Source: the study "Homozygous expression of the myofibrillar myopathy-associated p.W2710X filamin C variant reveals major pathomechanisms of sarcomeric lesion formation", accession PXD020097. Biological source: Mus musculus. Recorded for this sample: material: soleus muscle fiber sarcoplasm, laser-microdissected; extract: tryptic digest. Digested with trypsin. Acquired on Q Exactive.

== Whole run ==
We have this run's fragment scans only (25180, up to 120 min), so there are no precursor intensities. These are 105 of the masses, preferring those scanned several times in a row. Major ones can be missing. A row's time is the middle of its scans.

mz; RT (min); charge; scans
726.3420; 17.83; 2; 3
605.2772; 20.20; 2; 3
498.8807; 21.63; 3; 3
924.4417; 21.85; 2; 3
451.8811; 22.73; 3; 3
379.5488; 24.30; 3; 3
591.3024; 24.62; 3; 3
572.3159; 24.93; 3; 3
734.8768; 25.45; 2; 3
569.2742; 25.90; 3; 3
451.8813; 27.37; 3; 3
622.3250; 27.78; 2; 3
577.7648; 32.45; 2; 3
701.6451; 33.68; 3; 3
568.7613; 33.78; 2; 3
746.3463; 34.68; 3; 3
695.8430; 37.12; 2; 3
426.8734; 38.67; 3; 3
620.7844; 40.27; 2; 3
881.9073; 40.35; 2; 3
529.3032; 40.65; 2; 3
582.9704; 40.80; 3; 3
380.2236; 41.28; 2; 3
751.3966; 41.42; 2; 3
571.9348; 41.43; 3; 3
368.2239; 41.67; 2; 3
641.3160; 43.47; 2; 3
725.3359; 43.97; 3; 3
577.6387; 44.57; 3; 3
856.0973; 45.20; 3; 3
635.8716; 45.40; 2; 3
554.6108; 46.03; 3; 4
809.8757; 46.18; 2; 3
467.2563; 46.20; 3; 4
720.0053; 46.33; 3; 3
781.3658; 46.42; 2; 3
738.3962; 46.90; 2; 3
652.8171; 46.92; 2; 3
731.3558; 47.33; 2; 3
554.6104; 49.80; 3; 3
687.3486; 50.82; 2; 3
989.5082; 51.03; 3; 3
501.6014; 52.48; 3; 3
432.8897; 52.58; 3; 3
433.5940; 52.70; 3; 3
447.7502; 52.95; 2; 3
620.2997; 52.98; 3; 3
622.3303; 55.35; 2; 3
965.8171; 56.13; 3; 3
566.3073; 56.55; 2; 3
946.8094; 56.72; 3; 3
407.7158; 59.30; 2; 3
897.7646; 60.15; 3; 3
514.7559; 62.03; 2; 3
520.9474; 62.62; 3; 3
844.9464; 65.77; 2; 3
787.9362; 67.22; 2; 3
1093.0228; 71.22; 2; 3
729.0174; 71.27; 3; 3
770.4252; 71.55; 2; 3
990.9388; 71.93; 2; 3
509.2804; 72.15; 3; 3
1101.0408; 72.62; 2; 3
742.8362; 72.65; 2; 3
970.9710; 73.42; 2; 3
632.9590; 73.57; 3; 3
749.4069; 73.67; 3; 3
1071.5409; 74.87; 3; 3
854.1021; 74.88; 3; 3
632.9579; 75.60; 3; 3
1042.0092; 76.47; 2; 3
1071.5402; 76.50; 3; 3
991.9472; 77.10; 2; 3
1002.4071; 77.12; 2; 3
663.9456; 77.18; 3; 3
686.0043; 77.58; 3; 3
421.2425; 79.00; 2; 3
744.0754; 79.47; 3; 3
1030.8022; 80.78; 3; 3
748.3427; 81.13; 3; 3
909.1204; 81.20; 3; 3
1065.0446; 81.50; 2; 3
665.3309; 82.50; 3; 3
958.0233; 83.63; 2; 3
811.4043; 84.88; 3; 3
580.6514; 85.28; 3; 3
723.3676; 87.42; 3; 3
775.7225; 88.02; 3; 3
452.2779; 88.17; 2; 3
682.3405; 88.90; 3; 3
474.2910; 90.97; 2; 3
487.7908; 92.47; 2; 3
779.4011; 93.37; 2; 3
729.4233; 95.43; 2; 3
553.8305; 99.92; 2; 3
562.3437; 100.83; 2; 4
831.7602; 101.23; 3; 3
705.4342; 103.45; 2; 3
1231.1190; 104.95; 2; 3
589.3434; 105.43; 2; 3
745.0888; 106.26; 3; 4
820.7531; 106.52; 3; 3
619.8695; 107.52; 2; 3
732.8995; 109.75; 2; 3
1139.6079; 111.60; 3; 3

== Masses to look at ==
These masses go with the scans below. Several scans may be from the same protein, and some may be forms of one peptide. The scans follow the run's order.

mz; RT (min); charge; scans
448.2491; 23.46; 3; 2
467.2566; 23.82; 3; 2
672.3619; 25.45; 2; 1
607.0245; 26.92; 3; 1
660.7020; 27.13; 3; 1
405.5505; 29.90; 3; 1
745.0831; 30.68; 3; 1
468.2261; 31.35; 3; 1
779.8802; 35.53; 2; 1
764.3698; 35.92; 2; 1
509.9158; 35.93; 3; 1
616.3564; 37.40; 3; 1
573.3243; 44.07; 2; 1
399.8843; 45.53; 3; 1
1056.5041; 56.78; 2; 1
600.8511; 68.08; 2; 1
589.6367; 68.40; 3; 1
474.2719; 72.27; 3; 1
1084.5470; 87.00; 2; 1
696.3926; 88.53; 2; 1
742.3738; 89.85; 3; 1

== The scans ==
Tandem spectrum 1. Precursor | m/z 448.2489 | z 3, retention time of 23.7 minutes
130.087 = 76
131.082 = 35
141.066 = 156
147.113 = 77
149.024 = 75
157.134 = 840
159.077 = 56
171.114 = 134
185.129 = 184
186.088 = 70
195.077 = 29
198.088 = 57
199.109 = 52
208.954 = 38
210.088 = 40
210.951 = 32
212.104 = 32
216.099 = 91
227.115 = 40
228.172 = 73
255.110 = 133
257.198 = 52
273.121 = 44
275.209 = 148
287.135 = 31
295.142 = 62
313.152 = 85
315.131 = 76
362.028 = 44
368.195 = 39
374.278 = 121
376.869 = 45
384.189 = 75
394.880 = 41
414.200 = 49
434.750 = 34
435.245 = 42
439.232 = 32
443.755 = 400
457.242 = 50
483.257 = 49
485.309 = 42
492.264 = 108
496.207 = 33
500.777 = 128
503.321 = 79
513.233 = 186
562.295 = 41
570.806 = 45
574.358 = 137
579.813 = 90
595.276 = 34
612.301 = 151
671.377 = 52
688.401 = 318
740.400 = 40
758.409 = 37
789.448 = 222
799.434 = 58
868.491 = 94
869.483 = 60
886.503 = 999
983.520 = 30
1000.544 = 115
Ranked matches:
* ALGTNPTNAEVKK (99%)
Protein: Myosin light chain 1/3, skeletal muscle isoform (Myl1, P05977)
Matched peaks: 147.113 [y1] | 275.209 [y2] | 374.278 [y3] | 503.321 [y4] | 574.358 [y5] | 688.401 [y6] | 789.448 [y7] | 886.503 [y8] | 443.755 [y8++] | 1000.544 [y9] | 500.777 [y9++] | 579.813 [y11++] | 185.129 [b2] | 457.242 [b5] | 130.087 [y1-NH3] | 257.198 [y2-H2O] | 485.309 [y4-H2O] | 671.377 [y6-NH3] | 868.491 [y8-H2O] | 869.483 [y8-NH3] | 434.750 [y8-H2O++] | 435.245 [y8-NH3++] | 983.520 [y9-NH3] | 492.264 [y9-NH3++] | 570.806 [y11-H2O++] | 439.232 [b5-H2O] | 157.134 [a2] | 131.082 [internal GT-CO] | 141.066 [internal GT-H2O] | 159.077 [internal GT] | 171.114 [internal LG] | 186.088 [internal NA] | 198.088 [internal TN-H2O] | 199.109 [internal PT] | 212.104 [internal NP] | 216.099 [internal TN] | 228.172 [internal VK] | 255.110 [internal GTN-H2O] | 273.121 [internal GTN] | 287.135 [internal TNA] | 295.142 [internal TNP-H2O] | 313.152 [internal TNP] | 315.131 [internal NAE] | 384.189 [internal PTNA] | 414.200 [internal TNPT] | 513.233 [internal PTNAE] | 612.301 [internal PTNAEV]

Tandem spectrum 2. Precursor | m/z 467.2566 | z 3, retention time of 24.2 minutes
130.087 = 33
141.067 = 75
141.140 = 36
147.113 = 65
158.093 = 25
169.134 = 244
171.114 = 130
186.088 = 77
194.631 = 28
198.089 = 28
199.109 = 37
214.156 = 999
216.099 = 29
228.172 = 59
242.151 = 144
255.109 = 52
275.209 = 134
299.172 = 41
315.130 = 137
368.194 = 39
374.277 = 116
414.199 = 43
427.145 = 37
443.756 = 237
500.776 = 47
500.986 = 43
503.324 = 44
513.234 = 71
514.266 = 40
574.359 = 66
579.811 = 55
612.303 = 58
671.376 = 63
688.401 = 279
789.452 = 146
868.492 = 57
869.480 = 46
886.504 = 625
Compared with scan 1, the neutral mass is about 57.02 Da heavier. Shared peaks include that scan's y4, y5, y6, y7, y8, y8++, y9++ and y11++. Shifted by that mass: that scan's b2 to 242.151, b5 to 514.266.
Ranked matches:
* [+57.0215]-ALGTNPTNAEVKK (70%)
Protein: Myosin light chain 1/3, skeletal muscle isoform (Myl1, P05977), if the peptide is right
Matched peaks: 147.113 [y1] | 275.209 [y2] | 374.277 [y3] | 503.324 [y4] | 574.359 [y5] | 688.401 [y6] | 789.452 [y7] | 886.504 [y8] | 443.756 [y8++] | 500.776 [y9++] | 579.811 [y11++] | 242.151 [b2] | 299.172 [b3] | 514.266 [b5] | 130.087 [y1-NH3] | 671.376 [y6-NH3] | 868.492 [y8-H2O] | 869.480 [y8-NH3] | 214.156 [a2] | 158.093 [internal NA-CO] | 171.114 [internal LG] | 186.088 [internal NA] | 198.089 [internal TN-H2O] | 199.109 [internal PT] | 216.099 [internal TN] | 228.172 [internal VK] | 315.130 [internal NAE] | 414.199 [internal TNPT] | 513.234 [internal PTNAE] | 612.303 [internal PTNAEV]

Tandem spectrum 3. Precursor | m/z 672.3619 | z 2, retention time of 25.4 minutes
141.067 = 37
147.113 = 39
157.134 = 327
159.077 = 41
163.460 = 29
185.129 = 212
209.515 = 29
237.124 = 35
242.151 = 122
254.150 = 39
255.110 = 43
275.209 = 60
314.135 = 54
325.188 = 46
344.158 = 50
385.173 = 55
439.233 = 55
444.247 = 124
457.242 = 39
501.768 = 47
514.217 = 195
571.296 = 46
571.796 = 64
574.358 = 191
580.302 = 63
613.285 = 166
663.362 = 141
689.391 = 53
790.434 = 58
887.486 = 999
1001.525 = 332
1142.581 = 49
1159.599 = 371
Compared with scan 1, this peptide measures about 0.98 Da heavier. Recurring here: that scan's b2, b5, y1, y2 and y5. Moved by the same mass, divided by the ion's charge: scan 1's y6 to 689.391, y7 to 790.434, y8 to 887.486, y8++ to 444.247, y9 to 1001.525.
Ranked matches:
* ALGTNPTN[+0.9840]AEVKK (99%)
Protein: Myosin light chain 1/3, skeletal muscle isoform (Myl1, P05977)
Matched peaks: 147.113 [y1] | 275.209 [y2] | 574.358 [y5] | 689.391 [y6] | 790.434 [y7] | 887.486 [y8] | 444.247 [y8++] | 1001.525 [y9] | 1159.599 [y11] | 580.302 [y11++] | 185.129 [b2] | 242.151 [b3] | 457.242 [b5] | 1142.581 [y11-NH3] | 571.296 [y11-H2O++] | 571.796 [y11-NH3++] | 325.188 [b4-H2O] | 439.233 [b5-H2O] | 157.134 [a2] | 663.362 [precursor-H2O++] | 141.067 [internal GT-H2O] | 159.077 [internal GT] | 314.135 [internal PTN[+0.9840]] | 385.173 [internal PTN[+0.9840]A] | 514.217 [internal PTN[+0.9840]AE] | 613.285 [internal PTN[+0.9840]AEV]

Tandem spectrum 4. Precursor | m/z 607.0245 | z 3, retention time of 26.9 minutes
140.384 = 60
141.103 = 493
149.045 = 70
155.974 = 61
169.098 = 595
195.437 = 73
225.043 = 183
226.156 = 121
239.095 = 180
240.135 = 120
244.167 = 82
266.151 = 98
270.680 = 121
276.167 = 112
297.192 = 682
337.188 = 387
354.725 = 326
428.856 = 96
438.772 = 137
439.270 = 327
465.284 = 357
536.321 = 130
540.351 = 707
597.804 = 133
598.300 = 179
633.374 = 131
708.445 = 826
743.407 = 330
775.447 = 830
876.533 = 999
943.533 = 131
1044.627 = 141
Ranked matches:
* KPAAAPAPAPAPAPAPAKPK (90%)
Protein: Myosin light chain 1/3, skeletal muscle isoform (Myl1, P05977)
Matched peaks: 244.167 [y2] | 540.351 [y5] | 270.680 [y5++] | 708.445 [y7] | 354.725 [y7++] | 876.533 [y9] | 438.772 [y9++] | 1044.627 [y11] | 226.156 [b2] | 297.192 [b3] | 439.270 [b5] | 536.321 [b6] | 775.447 [b9] | 943.533 [b11] | 141.103 [internal PA-CO] | 169.098 [internal PA] | 240.135 [internal PAA] | 266.151 [internal PAP] | 337.188 [internal APAP] | 465.284 [internal PAPAK]

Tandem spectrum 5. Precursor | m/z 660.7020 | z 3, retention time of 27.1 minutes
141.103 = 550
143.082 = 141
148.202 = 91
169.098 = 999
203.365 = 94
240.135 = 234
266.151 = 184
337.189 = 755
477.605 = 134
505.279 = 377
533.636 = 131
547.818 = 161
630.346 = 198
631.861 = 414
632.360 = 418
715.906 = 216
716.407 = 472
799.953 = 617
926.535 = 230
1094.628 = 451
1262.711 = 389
Ranked matches:
* AAAPAPAPAPAPAPAKPKEEK (90%)
Protein: Myosin light chain 1/3, skeletal muscle isoform (Myl1, P05977)
Matched peaks: 630.346 [y5] | 926.535 [y8] | 1094.628 [y10] | 547.818 [y10++] | 1262.711 [y12] | 631.861 [y12++] | 715.906 [y14++] | 799.953 [y16++] | 143.082 [b2] | 240.135 [internal AAP] | 266.151 [internal PAP] | 337.189 [internal APAP] | 505.279 [internal PAPAPA] | 632.360 [y12++ iso1]

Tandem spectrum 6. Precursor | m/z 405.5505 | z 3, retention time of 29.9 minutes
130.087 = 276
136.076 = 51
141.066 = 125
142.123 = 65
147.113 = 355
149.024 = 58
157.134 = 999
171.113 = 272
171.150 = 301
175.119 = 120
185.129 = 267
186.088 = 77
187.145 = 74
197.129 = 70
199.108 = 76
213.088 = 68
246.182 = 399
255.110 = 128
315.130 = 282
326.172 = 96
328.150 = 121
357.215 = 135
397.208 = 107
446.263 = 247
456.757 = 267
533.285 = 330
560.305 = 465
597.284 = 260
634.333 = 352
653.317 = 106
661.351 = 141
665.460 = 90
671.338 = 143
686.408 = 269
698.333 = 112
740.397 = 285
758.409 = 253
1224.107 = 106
Relative to scan 1, this peptide measures about 128.10 Da lighter. The peaks in common include that scan's b2 and y1. Shifted by that mass: scan 1's y3 to 246.182 (y2 here), y5 to 446.263 (y4 here), y6 to 560.305 (y5 here), y7 to 661.351 (y6 here), y8 to 758.409 (y7 here).
Ranked matches:
* ALGTNPTNAEVK (99%)
Protein: Myosin light chain 1/3, skeletal muscle isoform (Myl1, P05977)
Matched peaks: 147.113 [y1] | 246.182 [y2] | 446.263 [y4] | 560.305 [y5] | 661.351 [y6] | 758.409 [y7] | 185.129 [b2] | 130.087 [y1-NH3] | 357.215 [y3-H2O] | 740.397 [y7-H2O] | 157.134 [a2] | 171.113 [internal LG] | 186.088 [internal NA] | 199.108 [internal PT] | 315.130 [internal NAE]

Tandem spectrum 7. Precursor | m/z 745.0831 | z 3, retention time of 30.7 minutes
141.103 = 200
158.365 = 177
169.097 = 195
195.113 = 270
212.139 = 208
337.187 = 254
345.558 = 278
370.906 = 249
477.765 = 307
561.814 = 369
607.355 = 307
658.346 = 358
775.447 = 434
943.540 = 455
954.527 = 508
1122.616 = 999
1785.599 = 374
Ranked matches:
* KPAAAPAPAPAPAPAPAKPK[+27.9949]EEK (35%)
Protein: Myosin light chain 1/3, skeletal muscle isoform (Myl1, P05977), if the peptide is right
Matched peaks: 658.346 [y5] | 954.527 [y8] | 477.765 [y8++] | 1122.616 [y10] | 561.814 [y10++] | 607.355 [b7] | 775.447 [b9] | 943.540 [b11] | 141.103 [internal PA-CO] | 169.097 [internal PA] | 337.187 [internal APAP]

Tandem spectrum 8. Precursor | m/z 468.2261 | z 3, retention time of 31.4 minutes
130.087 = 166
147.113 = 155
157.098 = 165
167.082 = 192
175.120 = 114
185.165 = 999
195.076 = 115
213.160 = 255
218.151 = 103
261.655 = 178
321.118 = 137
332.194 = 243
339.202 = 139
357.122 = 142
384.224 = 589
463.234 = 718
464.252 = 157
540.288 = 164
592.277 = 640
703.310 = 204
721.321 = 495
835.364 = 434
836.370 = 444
Ranked matches:
* VLGNPSNEEMNAK (99%)
Protein: Myosin light chain 1/3, skeletal muscle isoform (Myl1, P05977)
Matched peaks: 147.113 [y1] | 218.151 [y2] | 332.194 [y3] | 463.234 [y4] | 592.277 [y5] | 721.321 [y6] | 835.364 [y7] | 213.160 [b2] | 384.224 [b4] | 130.087 [y1-NH3] | 703.310 [y6-H2O] | 464.252 [b5-NH3] | 185.165 [a2] | 836.370 [y7 iso1]

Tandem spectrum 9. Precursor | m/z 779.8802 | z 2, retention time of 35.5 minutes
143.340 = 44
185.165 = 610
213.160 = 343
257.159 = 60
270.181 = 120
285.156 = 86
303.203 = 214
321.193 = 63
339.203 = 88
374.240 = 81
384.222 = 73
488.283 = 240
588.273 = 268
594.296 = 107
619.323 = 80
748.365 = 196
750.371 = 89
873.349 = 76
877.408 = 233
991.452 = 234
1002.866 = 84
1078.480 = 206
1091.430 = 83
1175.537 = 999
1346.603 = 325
Against scan 8, this peptide measures about 156.09 Da heavier. The peaks in common include scan 8's b2 and b4. Shifted by that mass: that scan's y1 to 303.203 (y2 here), y2 to 374.240 (y3 here), y3 to 488.283 (y4 here), y4 to 619.323 (y5 here), y5 to 748.365 (y6 here).
Ranked matches:
* VLGNPSNEEMNAK[+27.9949]K (90%)
Protein: Myosin light chain 1/3, skeletal muscle isoform (Myl1, P05977)
Matched peaks: 303.203 [y2] | 374.240 [y3] | 488.283 [y4] | 619.323 [y5] | 748.365 [y6] | 877.408 [y7] | 991.452 [y8] | 1078.480 [y9] | 1175.537 [y10] | 588.273 [y10++] | 1346.603 [y12] | 213.160 [b2] | 270.181 [b3] | 384.222 [b4] | 185.165 [a2] | 285.156 [internal LGN]

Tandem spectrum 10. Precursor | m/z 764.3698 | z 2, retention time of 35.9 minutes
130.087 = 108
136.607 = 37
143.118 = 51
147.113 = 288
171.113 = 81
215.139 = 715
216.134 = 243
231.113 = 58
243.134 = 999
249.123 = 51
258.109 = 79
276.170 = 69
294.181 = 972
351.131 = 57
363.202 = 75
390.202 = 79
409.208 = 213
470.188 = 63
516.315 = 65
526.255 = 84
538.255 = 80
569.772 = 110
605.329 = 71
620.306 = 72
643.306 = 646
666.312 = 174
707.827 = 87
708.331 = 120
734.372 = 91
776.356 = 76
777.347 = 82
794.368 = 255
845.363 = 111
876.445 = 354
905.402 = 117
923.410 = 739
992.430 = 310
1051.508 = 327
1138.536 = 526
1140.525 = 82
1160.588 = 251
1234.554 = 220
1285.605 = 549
Ranked matches:
* IEFSKEQQEDFK (99%)
Protein: Myosin light chain 1/3, skeletal muscle isoform (Myl1, P05977)
Matched peaks: 147.113 [y1] | 294.181 [y2] | 409.208 [y3] | 538.255 [y4] | 666.312 [y5] | 794.368 [y6] | 923.410 [y7] | 1051.508 [y8] | 526.255 [y8++] | 1138.536 [y9] | 569.772 [y9++] | 1285.605 [y10] | 643.306 [y10++] | 707.827 [y11++] | 243.134 [b2] | 390.202 [b3] | 605.329 [b5] | 734.372 [b6] | 1234.554 [b10] | 130.087 [y1-NH3] | 276.170 [y2-H2O] | 776.356 [y6-H2O] | 777.347 [y6-NH3] | 905.402 [y7-H2O] | 215.139 [a2] | 216.134 [internal SK] | 258.109 [internal EQ] | 363.202 [internal FSK] | 708.331 [y11++ iso1]

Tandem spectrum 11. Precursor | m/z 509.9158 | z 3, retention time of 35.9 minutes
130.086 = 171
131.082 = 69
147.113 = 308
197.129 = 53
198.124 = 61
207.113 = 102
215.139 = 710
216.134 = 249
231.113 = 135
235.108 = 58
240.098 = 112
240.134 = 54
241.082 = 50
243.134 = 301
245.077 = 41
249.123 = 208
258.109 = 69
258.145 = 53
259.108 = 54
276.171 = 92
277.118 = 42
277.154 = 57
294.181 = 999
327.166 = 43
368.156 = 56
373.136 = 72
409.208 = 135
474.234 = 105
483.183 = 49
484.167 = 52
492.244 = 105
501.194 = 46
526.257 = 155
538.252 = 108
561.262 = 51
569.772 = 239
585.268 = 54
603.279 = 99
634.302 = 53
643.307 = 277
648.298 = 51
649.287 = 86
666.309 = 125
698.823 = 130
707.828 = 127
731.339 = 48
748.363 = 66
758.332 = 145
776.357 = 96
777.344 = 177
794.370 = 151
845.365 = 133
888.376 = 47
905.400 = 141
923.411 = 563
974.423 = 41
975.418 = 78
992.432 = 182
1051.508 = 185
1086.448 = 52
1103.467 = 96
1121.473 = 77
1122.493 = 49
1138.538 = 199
The same neutral mass as scan 10, at another charge and at about the same time. Recurring here: that scan's y6, y7, y8, y8++, y9, y9++, y10++ and y11++.
Ranked matches:
* IEFSKEQQEDFK (99%)
Protein: Myosin light chain 1/3, skeletal muscle isoform (Myl1, P05977)
Matched peaks: 147.113 [y1] | 294.181 [y2] | 409.208 [y3] | 538.252 [y4] | 666.309 [y5] | 794.370 [y6] | 923.411 [y7] | 1051.508 [y8] | 526.257 [y8++] | 1138.538 [y9] | 569.772 [y9++] | 643.307 [y10++] | 707.828 [y11++] | 243.134 [b2] | 130.086 [y1-NH3] | 276.171 [y2-H2O] | 277.154 [y2-NH3] | 648.298 [y5-H2O] | 649.287 [y5-NH3] | 776.357 [y6-H2O] | 777.344 [y6-NH3] | 905.400 [y7-H2O] | 561.262 [y9-NH3++] | 634.302 [y10-H2O++] | 698.823 [y11-H2O++] | 215.139 [a2] | 198.124 [internal SK-H2O] | 207.113 [internal FS-CO] | 216.134 [internal SK] | 235.108 [internal FS] | 240.098 [internal EQ-H2O] | 240.134 [internal KE-H2O] | 245.077 [internal ED] | 249.123 [internal EF-CO] | 258.109 [internal EQ] | 258.145 [internal KE] | 259.108 [internal EF-H2O] | 277.118 [internal EF] | 373.136 [internal QED] | 492.244 [internal EFSK] | 501.194 [internal QQED]

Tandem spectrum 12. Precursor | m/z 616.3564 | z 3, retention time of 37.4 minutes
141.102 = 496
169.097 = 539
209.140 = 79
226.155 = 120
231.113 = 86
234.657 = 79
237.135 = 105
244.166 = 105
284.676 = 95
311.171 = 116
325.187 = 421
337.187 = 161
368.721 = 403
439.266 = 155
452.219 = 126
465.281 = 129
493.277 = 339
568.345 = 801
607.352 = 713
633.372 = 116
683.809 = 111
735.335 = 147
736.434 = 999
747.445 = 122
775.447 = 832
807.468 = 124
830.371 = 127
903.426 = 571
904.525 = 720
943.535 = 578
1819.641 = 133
Ranked matches:
* KPAAAPAPAPAPAPAPAK[+27.9949]PK (40%)
Protein: Myosin light chain 1/3, skeletal muscle isoform (Myl1, P05977), if the peptide is right
Matched peaks: 244.166 [y2] | 568.345 [y5] | 284.676 [y5++] | 736.434 [y7] | 368.721 [y7++] | 807.468 [y8] | 904.525 [y9] | 226.155 [b2] | 439.266 [b5] | 607.352 [b7] | 775.447 [b9] | 943.535 [b11] | 141.102 [internal PA-CO] | 169.097 [internal PA] | 311.171 [internal PAAA] | 325.187 [internal PAK[+27.9949]] | 337.187 [internal APAP] | 493.277 [internal PAPAK[+27.9949]]

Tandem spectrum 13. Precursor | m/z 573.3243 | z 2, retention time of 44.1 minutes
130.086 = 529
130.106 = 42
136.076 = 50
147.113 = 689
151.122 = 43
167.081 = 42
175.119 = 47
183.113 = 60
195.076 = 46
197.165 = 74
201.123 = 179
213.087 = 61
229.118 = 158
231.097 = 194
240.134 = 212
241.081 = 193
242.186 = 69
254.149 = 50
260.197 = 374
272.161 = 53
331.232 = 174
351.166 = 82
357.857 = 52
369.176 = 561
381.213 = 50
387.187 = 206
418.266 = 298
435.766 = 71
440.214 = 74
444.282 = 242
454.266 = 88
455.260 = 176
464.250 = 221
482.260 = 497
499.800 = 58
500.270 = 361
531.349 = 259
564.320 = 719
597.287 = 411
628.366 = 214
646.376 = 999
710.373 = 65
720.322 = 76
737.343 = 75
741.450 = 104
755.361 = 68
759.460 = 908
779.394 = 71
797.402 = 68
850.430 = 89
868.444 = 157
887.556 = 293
Ranked matches:
* EEKIDLSAIK (99%)
Protein: Myosin light chain 1/3, skeletal muscle isoform (Myl1, P05977)
Matched peaks: 147.113 [y1] | 260.197 [y2] | 331.232 [y3] | 418.266 [y4] | 531.349 [y5] | 646.376 [y6] | 759.460 [y7] | 887.556 [y8] | 444.282 [y8++] | 387.187 [b3] | 500.270 [b4] | 130.086 [y1-NH3] | 242.186 [y2-H2O] | 628.366 [y6-H2O] | 741.450 [y7-H2O] | 435.766 [y8-NH3++] | 499.800 [y9-H2O++] | 241.081 [b2-H2O] | 369.176 [b3-H2O] | 482.260 [b4-H2O] | 597.287 [b5-H2O] | 710.373 [b6-H2O] | 797.402 [b7-H2O] | 868.444 [b8-H2O] | 231.097 [a2] | 564.320 [precursor-H2O++] | 183.113 [internal LS-H2O] | 201.123 [internal LS] | 229.118 [internal ID] | 254.149 [internal LSA-H2O] | 272.161 [internal LSA]

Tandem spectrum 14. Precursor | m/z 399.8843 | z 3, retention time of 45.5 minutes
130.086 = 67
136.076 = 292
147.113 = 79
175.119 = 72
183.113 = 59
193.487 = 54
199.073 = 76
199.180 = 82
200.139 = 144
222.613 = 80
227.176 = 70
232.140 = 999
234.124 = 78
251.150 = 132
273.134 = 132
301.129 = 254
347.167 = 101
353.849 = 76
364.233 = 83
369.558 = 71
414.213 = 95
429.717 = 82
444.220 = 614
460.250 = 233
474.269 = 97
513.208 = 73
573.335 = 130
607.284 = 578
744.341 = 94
Ranked matches:
* NLLLHYPDGR (99%)
Protein: Isoform 2 of Sarcalumenin (Srl, Q7TQ48-1)
Matched peaks: 175.119 [y1] | 232.140 [y2] | 347.167 [y3] | 444.220 [y4] | 222.613 [y4++] | 607.284 [y5] | 744.341 [y6] | 200.139 [a2] | 199.180 [internal LL-CO] | 227.176 [internal LL] | 251.150 [internal LH] | 273.134 [internal HY-CO] | 301.129 [internal HY] | 364.233 [internal LLH] | 414.213 [internal LHY] | 513.208 [internal HYPD] | 136.076 [imm(Y)]

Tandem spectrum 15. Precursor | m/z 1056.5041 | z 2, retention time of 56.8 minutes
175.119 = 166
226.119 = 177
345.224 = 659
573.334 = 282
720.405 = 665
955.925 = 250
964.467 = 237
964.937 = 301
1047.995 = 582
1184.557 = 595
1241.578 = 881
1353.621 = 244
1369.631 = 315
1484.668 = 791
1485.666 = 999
Ranked matches:
* AISNNKDQGGYEDFVEGLR (99%)
Protein: Myosin light chain 1/3, skeletal muscle isoform (Myl1, P05977)
Matched peaks: 175.119 [y1] | 345.224 [y3] | 573.334 [y5] | 720.405 [y6] | 964.467 [y8] | 1184.557 [y10] | 1241.578 [y11] | 1369.631 [y12] | 1484.668 [y13] | 955.925 [y17-NH3++] | 1047.995 [precursor-NH3++] | 1485.666 [y13 iso1]

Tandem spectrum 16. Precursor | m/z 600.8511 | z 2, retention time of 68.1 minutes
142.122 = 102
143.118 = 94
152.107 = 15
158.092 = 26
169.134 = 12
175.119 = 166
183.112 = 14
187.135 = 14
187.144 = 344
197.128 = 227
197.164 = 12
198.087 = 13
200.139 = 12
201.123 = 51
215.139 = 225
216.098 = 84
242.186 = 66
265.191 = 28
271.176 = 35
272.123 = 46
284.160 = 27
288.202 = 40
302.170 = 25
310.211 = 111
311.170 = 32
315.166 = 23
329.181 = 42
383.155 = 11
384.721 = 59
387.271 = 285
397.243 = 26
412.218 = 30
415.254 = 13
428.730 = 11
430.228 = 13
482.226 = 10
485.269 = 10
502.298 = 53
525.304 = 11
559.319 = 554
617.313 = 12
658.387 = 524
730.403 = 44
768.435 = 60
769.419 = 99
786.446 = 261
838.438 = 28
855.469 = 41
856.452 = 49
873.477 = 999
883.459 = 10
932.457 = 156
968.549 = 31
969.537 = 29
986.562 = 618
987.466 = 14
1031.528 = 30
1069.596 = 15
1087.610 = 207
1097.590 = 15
Ranked matches:
* ITLSQVGDVLR (99%)
Protein: Myosin light chain 1/3, skeletal muscle isoform (Myl1, P05977)
Matched peaks: 175.119 [y1] | 288.202 [y2] | 387.271 [y3] | 502.298 [y4] | 559.319 [y5] | 658.387 [y6] | 786.446 [y7] | 873.477 [y8] | 986.562 [y9] | 1087.610 [y10] | 215.139 [b2] | 415.254 [b4] | 158.092 [y1-NH3] | 271.176 [y2-NH3] | 485.269 [y4-NH3] | 768.435 [y7-H2O] | 769.419 [y7-NH3] | 384.721 [y7-H2O++] | 855.469 [y8-H2O] | 856.452 [y8-NH3] | 428.730 [y8-NH3++] | 968.549 [y9-H2O] | 969.537 [y9-NH3] | 1069.596 [y10-H2O] | 197.128 [b2-H2O] | 310.211 [b3-H2O] | 397.243 [b4-H2O] | 525.304 [b5-H2O] | 187.144 [a2] | 183.112 [internal LS-H2O] | 198.087 [internal SQ-H2O] | 201.123 [internal LS] | 216.098 [internal SQ] | 272.123 [internal VGD] | 284.160 [internal TLS-H2O] | 302.170 [internal TLS] | 311.170 [internal LSQ-H2O] | 315.166 [internal SQV] | 329.181 [internal LSQ] | 430.228 [internal TLSQ]

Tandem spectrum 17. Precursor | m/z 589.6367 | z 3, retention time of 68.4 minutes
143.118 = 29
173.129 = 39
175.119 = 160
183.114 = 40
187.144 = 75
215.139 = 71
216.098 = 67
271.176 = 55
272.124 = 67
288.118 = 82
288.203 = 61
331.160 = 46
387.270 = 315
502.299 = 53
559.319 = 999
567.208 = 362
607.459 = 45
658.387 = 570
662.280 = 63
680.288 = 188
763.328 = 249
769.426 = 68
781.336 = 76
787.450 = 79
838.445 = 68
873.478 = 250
Against scan 16, the neutral mass is about 566.20 Da heavier. The peaks in common include scan 16's y1, y2, y3, y4, y5, y6 and y8. Moved by the same mass: that scan's b2 to 781.336 (b7 here).
Ranked matches:
* TGEC[+47.9847]KITLSQVGDVLR (85%)
Protein: Myosin light chain 1/3, skeletal muscle isoform (Myl1, P05977)
Matched peaks: 175.119 [y1] | 288.203 [y2] | 387.270 [y3] | 502.299 [y4] | 559.319 [y5] | 658.387 [y6] | 873.478 [y8] | 288.118 [b3] | 567.208 [b5] | 680.288 [b6] | 781.336 [b7] | 271.176 [y2-NH3] | 769.426 [y7-NH3] | 662.280 [b6-H2O] | 763.328 [b7-H2O] | 187.144 [internal IT-CO] | 215.139 [internal IT] | 216.098 [internal SQ] | 272.124 [internal VGD]

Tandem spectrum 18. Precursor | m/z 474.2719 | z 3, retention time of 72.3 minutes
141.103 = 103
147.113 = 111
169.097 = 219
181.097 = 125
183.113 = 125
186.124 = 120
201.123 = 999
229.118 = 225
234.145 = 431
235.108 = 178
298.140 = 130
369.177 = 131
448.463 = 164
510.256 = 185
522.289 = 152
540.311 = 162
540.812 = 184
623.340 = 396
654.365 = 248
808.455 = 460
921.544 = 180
Ranked matches:
* IDLSAIK[+57.0215]IEFSK (90%)
Protein: Myosin light chain 1/3, skeletal muscle isoform (Myl1, P05977)
Matched peaks: 147.113 [y1] | 234.145 [y2] | 510.256 [y4] | 623.340 [y5] | 808.455 [y6] | 921.544 [y7] | 540.311 [y9++] | 654.365 [y11++] | 229.118 [b2] | 201.123 [a2] | 235.108 [internal FS] | 540.812 [y9++ iso1]

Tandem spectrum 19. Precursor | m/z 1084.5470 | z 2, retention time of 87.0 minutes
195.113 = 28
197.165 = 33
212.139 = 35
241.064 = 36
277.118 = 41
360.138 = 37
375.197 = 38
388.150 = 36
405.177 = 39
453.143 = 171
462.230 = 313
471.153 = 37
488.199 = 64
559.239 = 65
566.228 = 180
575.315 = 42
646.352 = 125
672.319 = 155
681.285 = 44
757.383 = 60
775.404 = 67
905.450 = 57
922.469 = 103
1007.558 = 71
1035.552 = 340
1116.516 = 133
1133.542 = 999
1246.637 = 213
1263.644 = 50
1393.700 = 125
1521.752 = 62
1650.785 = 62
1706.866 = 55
Ranked matches:
* KIEFEQFLPMMQAISNNK (99%)
Protein: Myosin light chain 1/3, skeletal muscle isoform (Myl1, P05977)
Matched peaks: 375.197 [y3] | 462.230 [y4] | 575.315 [y5] | 646.352 [y6] | 905.450 [y8] | 1133.542 [y10] | 1246.637 [y11] | 1393.700 [y12] | 1521.752 [y13] | 1650.785 [y14] | 775.404 [b6] | 922.469 [b7] | 1035.552 [b8] | 1263.644 [b10] | 1706.866 [b14] | 1116.516 [y10-NH3] | 757.383 [b6-H2O] | 1007.558 [a8] | 277.118 [internal EF] | 360.138 [internal PMM] | 405.177 [internal FEQ] | 488.199 [internal PMMQ] | 559.239 [internal PMMQA] | 672.319 [internal PMMQAI]

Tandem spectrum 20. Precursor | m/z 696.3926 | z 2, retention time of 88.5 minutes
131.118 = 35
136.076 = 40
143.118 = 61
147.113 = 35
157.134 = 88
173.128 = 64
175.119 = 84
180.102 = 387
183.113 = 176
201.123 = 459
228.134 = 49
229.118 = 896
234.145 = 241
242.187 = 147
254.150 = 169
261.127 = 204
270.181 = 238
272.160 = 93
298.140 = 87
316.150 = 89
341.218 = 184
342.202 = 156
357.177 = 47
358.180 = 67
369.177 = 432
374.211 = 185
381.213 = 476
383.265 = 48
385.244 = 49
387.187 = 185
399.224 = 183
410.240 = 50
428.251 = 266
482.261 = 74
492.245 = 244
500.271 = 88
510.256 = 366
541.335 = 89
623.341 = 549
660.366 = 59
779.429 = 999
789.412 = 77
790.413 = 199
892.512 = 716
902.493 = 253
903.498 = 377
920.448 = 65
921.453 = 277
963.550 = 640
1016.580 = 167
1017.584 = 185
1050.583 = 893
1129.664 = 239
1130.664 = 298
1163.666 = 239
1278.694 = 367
Relative to scan 18, this peptide measures about 29.02 Da lighter. The peaks in common include that scan's b2, y1, y2, y4 and y5. Shifted by that mass: that scan's y6 to 779.429, y7 to 892.512.
Ranked matches:
* IDLSAIK[+27.9949]IEFSK (90%)
Protein: Myosin light chain 1/3, skeletal muscle isoform (Myl1, P05977)
Matched peaks: 147.113 [y1] | 234.145 [y2] | 381.213 [y3] | 510.256 [y4] | 623.341 [y5] | 779.429 [y6] | 892.512 [y7] | 963.550 [y8] | 1050.583 [y9] | 1163.666 [y10] | 1278.694 [y11] | 229.118 [b2] | 342.202 [b3] | 500.271 [b5] | 492.245 [y4-H2O] | 482.261 [b5-H2O] | 201.123 [a2] | 242.187 [internal IK[+27.9949]-CO] | 254.150 [internal LSA-H2O] | 270.181 [internal IK[+27.9949]] | 272.160 [internal LSA] | 298.140 [internal DLS-H2O] | 316.150 [internal DLS] | 341.218 [internal AIK[+27.9949]] | 383.265 [internal IK[+27.9949]I] | 385.244 [internal LSAI] | 387.187 [internal DLSA] | 399.224 [internal K[+27.9949]IE] | 428.251 [internal SAIK[+27.9949]]

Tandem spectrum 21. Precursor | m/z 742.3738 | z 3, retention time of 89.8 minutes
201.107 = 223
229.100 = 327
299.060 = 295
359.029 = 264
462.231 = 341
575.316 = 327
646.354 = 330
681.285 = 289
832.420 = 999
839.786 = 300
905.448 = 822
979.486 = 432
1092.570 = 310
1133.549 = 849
Ranked matches:
* [+57.0215]-KIEFEQFLPMMQAISNNK (30%)
Protein: Myosin light chain 1/3, skeletal muscle isoform (Myl1, P05977), if the peptide is right
Matched peaks: 462.231 [y4] | 646.354 [y6] | 905.448 [y8] | 1133.549 [y10] | 575.316 [b4] | 832.420 [b6] | 979.486 [b7] | 1092.570 [b8] | 201.107 [internal PM-CO] | 229.100 [internal PM]

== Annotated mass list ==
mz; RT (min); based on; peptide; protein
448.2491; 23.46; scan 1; ALGTNPTNAEVKK; Myl1
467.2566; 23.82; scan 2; [+57.0215]-ALGTNPTNAEVKK (uncertain); Myl1, if the peptide is right
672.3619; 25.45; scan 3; ALGTNPTN[+0.9840]AEVKK; Myl1
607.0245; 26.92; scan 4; KPAAAPAPAPAPAPAPAKPK; Myl1
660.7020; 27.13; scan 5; AAAPAPAPAPAPAPAKPKEEK; Myl1
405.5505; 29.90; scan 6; ALGTNPTNAEVK; Myl1
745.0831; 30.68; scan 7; KPAAAPAPAPAPAPAPAKPK[+27.9949]EEK (only a guess); Myl1, if the peptide is right
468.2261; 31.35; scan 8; VLGNPSNEEMNAK; Myl1
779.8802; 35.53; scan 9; VLGNPSNEEMNAK[+27.9949]K; Myl1
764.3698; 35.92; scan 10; IEFSKEQQEDFK; Myl1
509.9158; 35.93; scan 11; IEFSKEQQEDFK; Myl1
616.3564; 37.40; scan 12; KPAAAPAPAPAPAPAPAK[+27.9949]PK (only a guess); Myl1, if the peptide is right
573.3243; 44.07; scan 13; EEKIDLSAIK; Myl1
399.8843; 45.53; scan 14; NLLLHYPDGR; Srl
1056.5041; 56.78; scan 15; AISNNKDQGGYEDFVEGLR; Myl1
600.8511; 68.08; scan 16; ITLSQVGDVLR; Myl1
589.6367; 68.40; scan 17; TGEC[+47.9847]KITLSQVGDVLR; Myl1
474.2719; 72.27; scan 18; IDLSAIK[+57.0215]IEFSK; Myl1
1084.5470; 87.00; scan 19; KIEFEQFLPMMQAISNNK; Myl1
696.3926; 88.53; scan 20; IDLSAIK[+27.9949]IEFSK; Myl1
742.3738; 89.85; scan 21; [+57.0215]-KIEFEQFLPMMQAISNNK (only a guess); Myl1, if the peptide is right

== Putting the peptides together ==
- Scans 1, 3, 4, 5, 6, 8, 9, 10, 11, 13, 15, 16, 17, 18, 19 and 20: 13 peptides of Myosin light chain 1/3, skeletal muscle isoform (Myl1, P05977). These scans cover residues 9-50 and 59-131 of its 188 residues. Scans 2, 7, 12 and 21 may belong here too.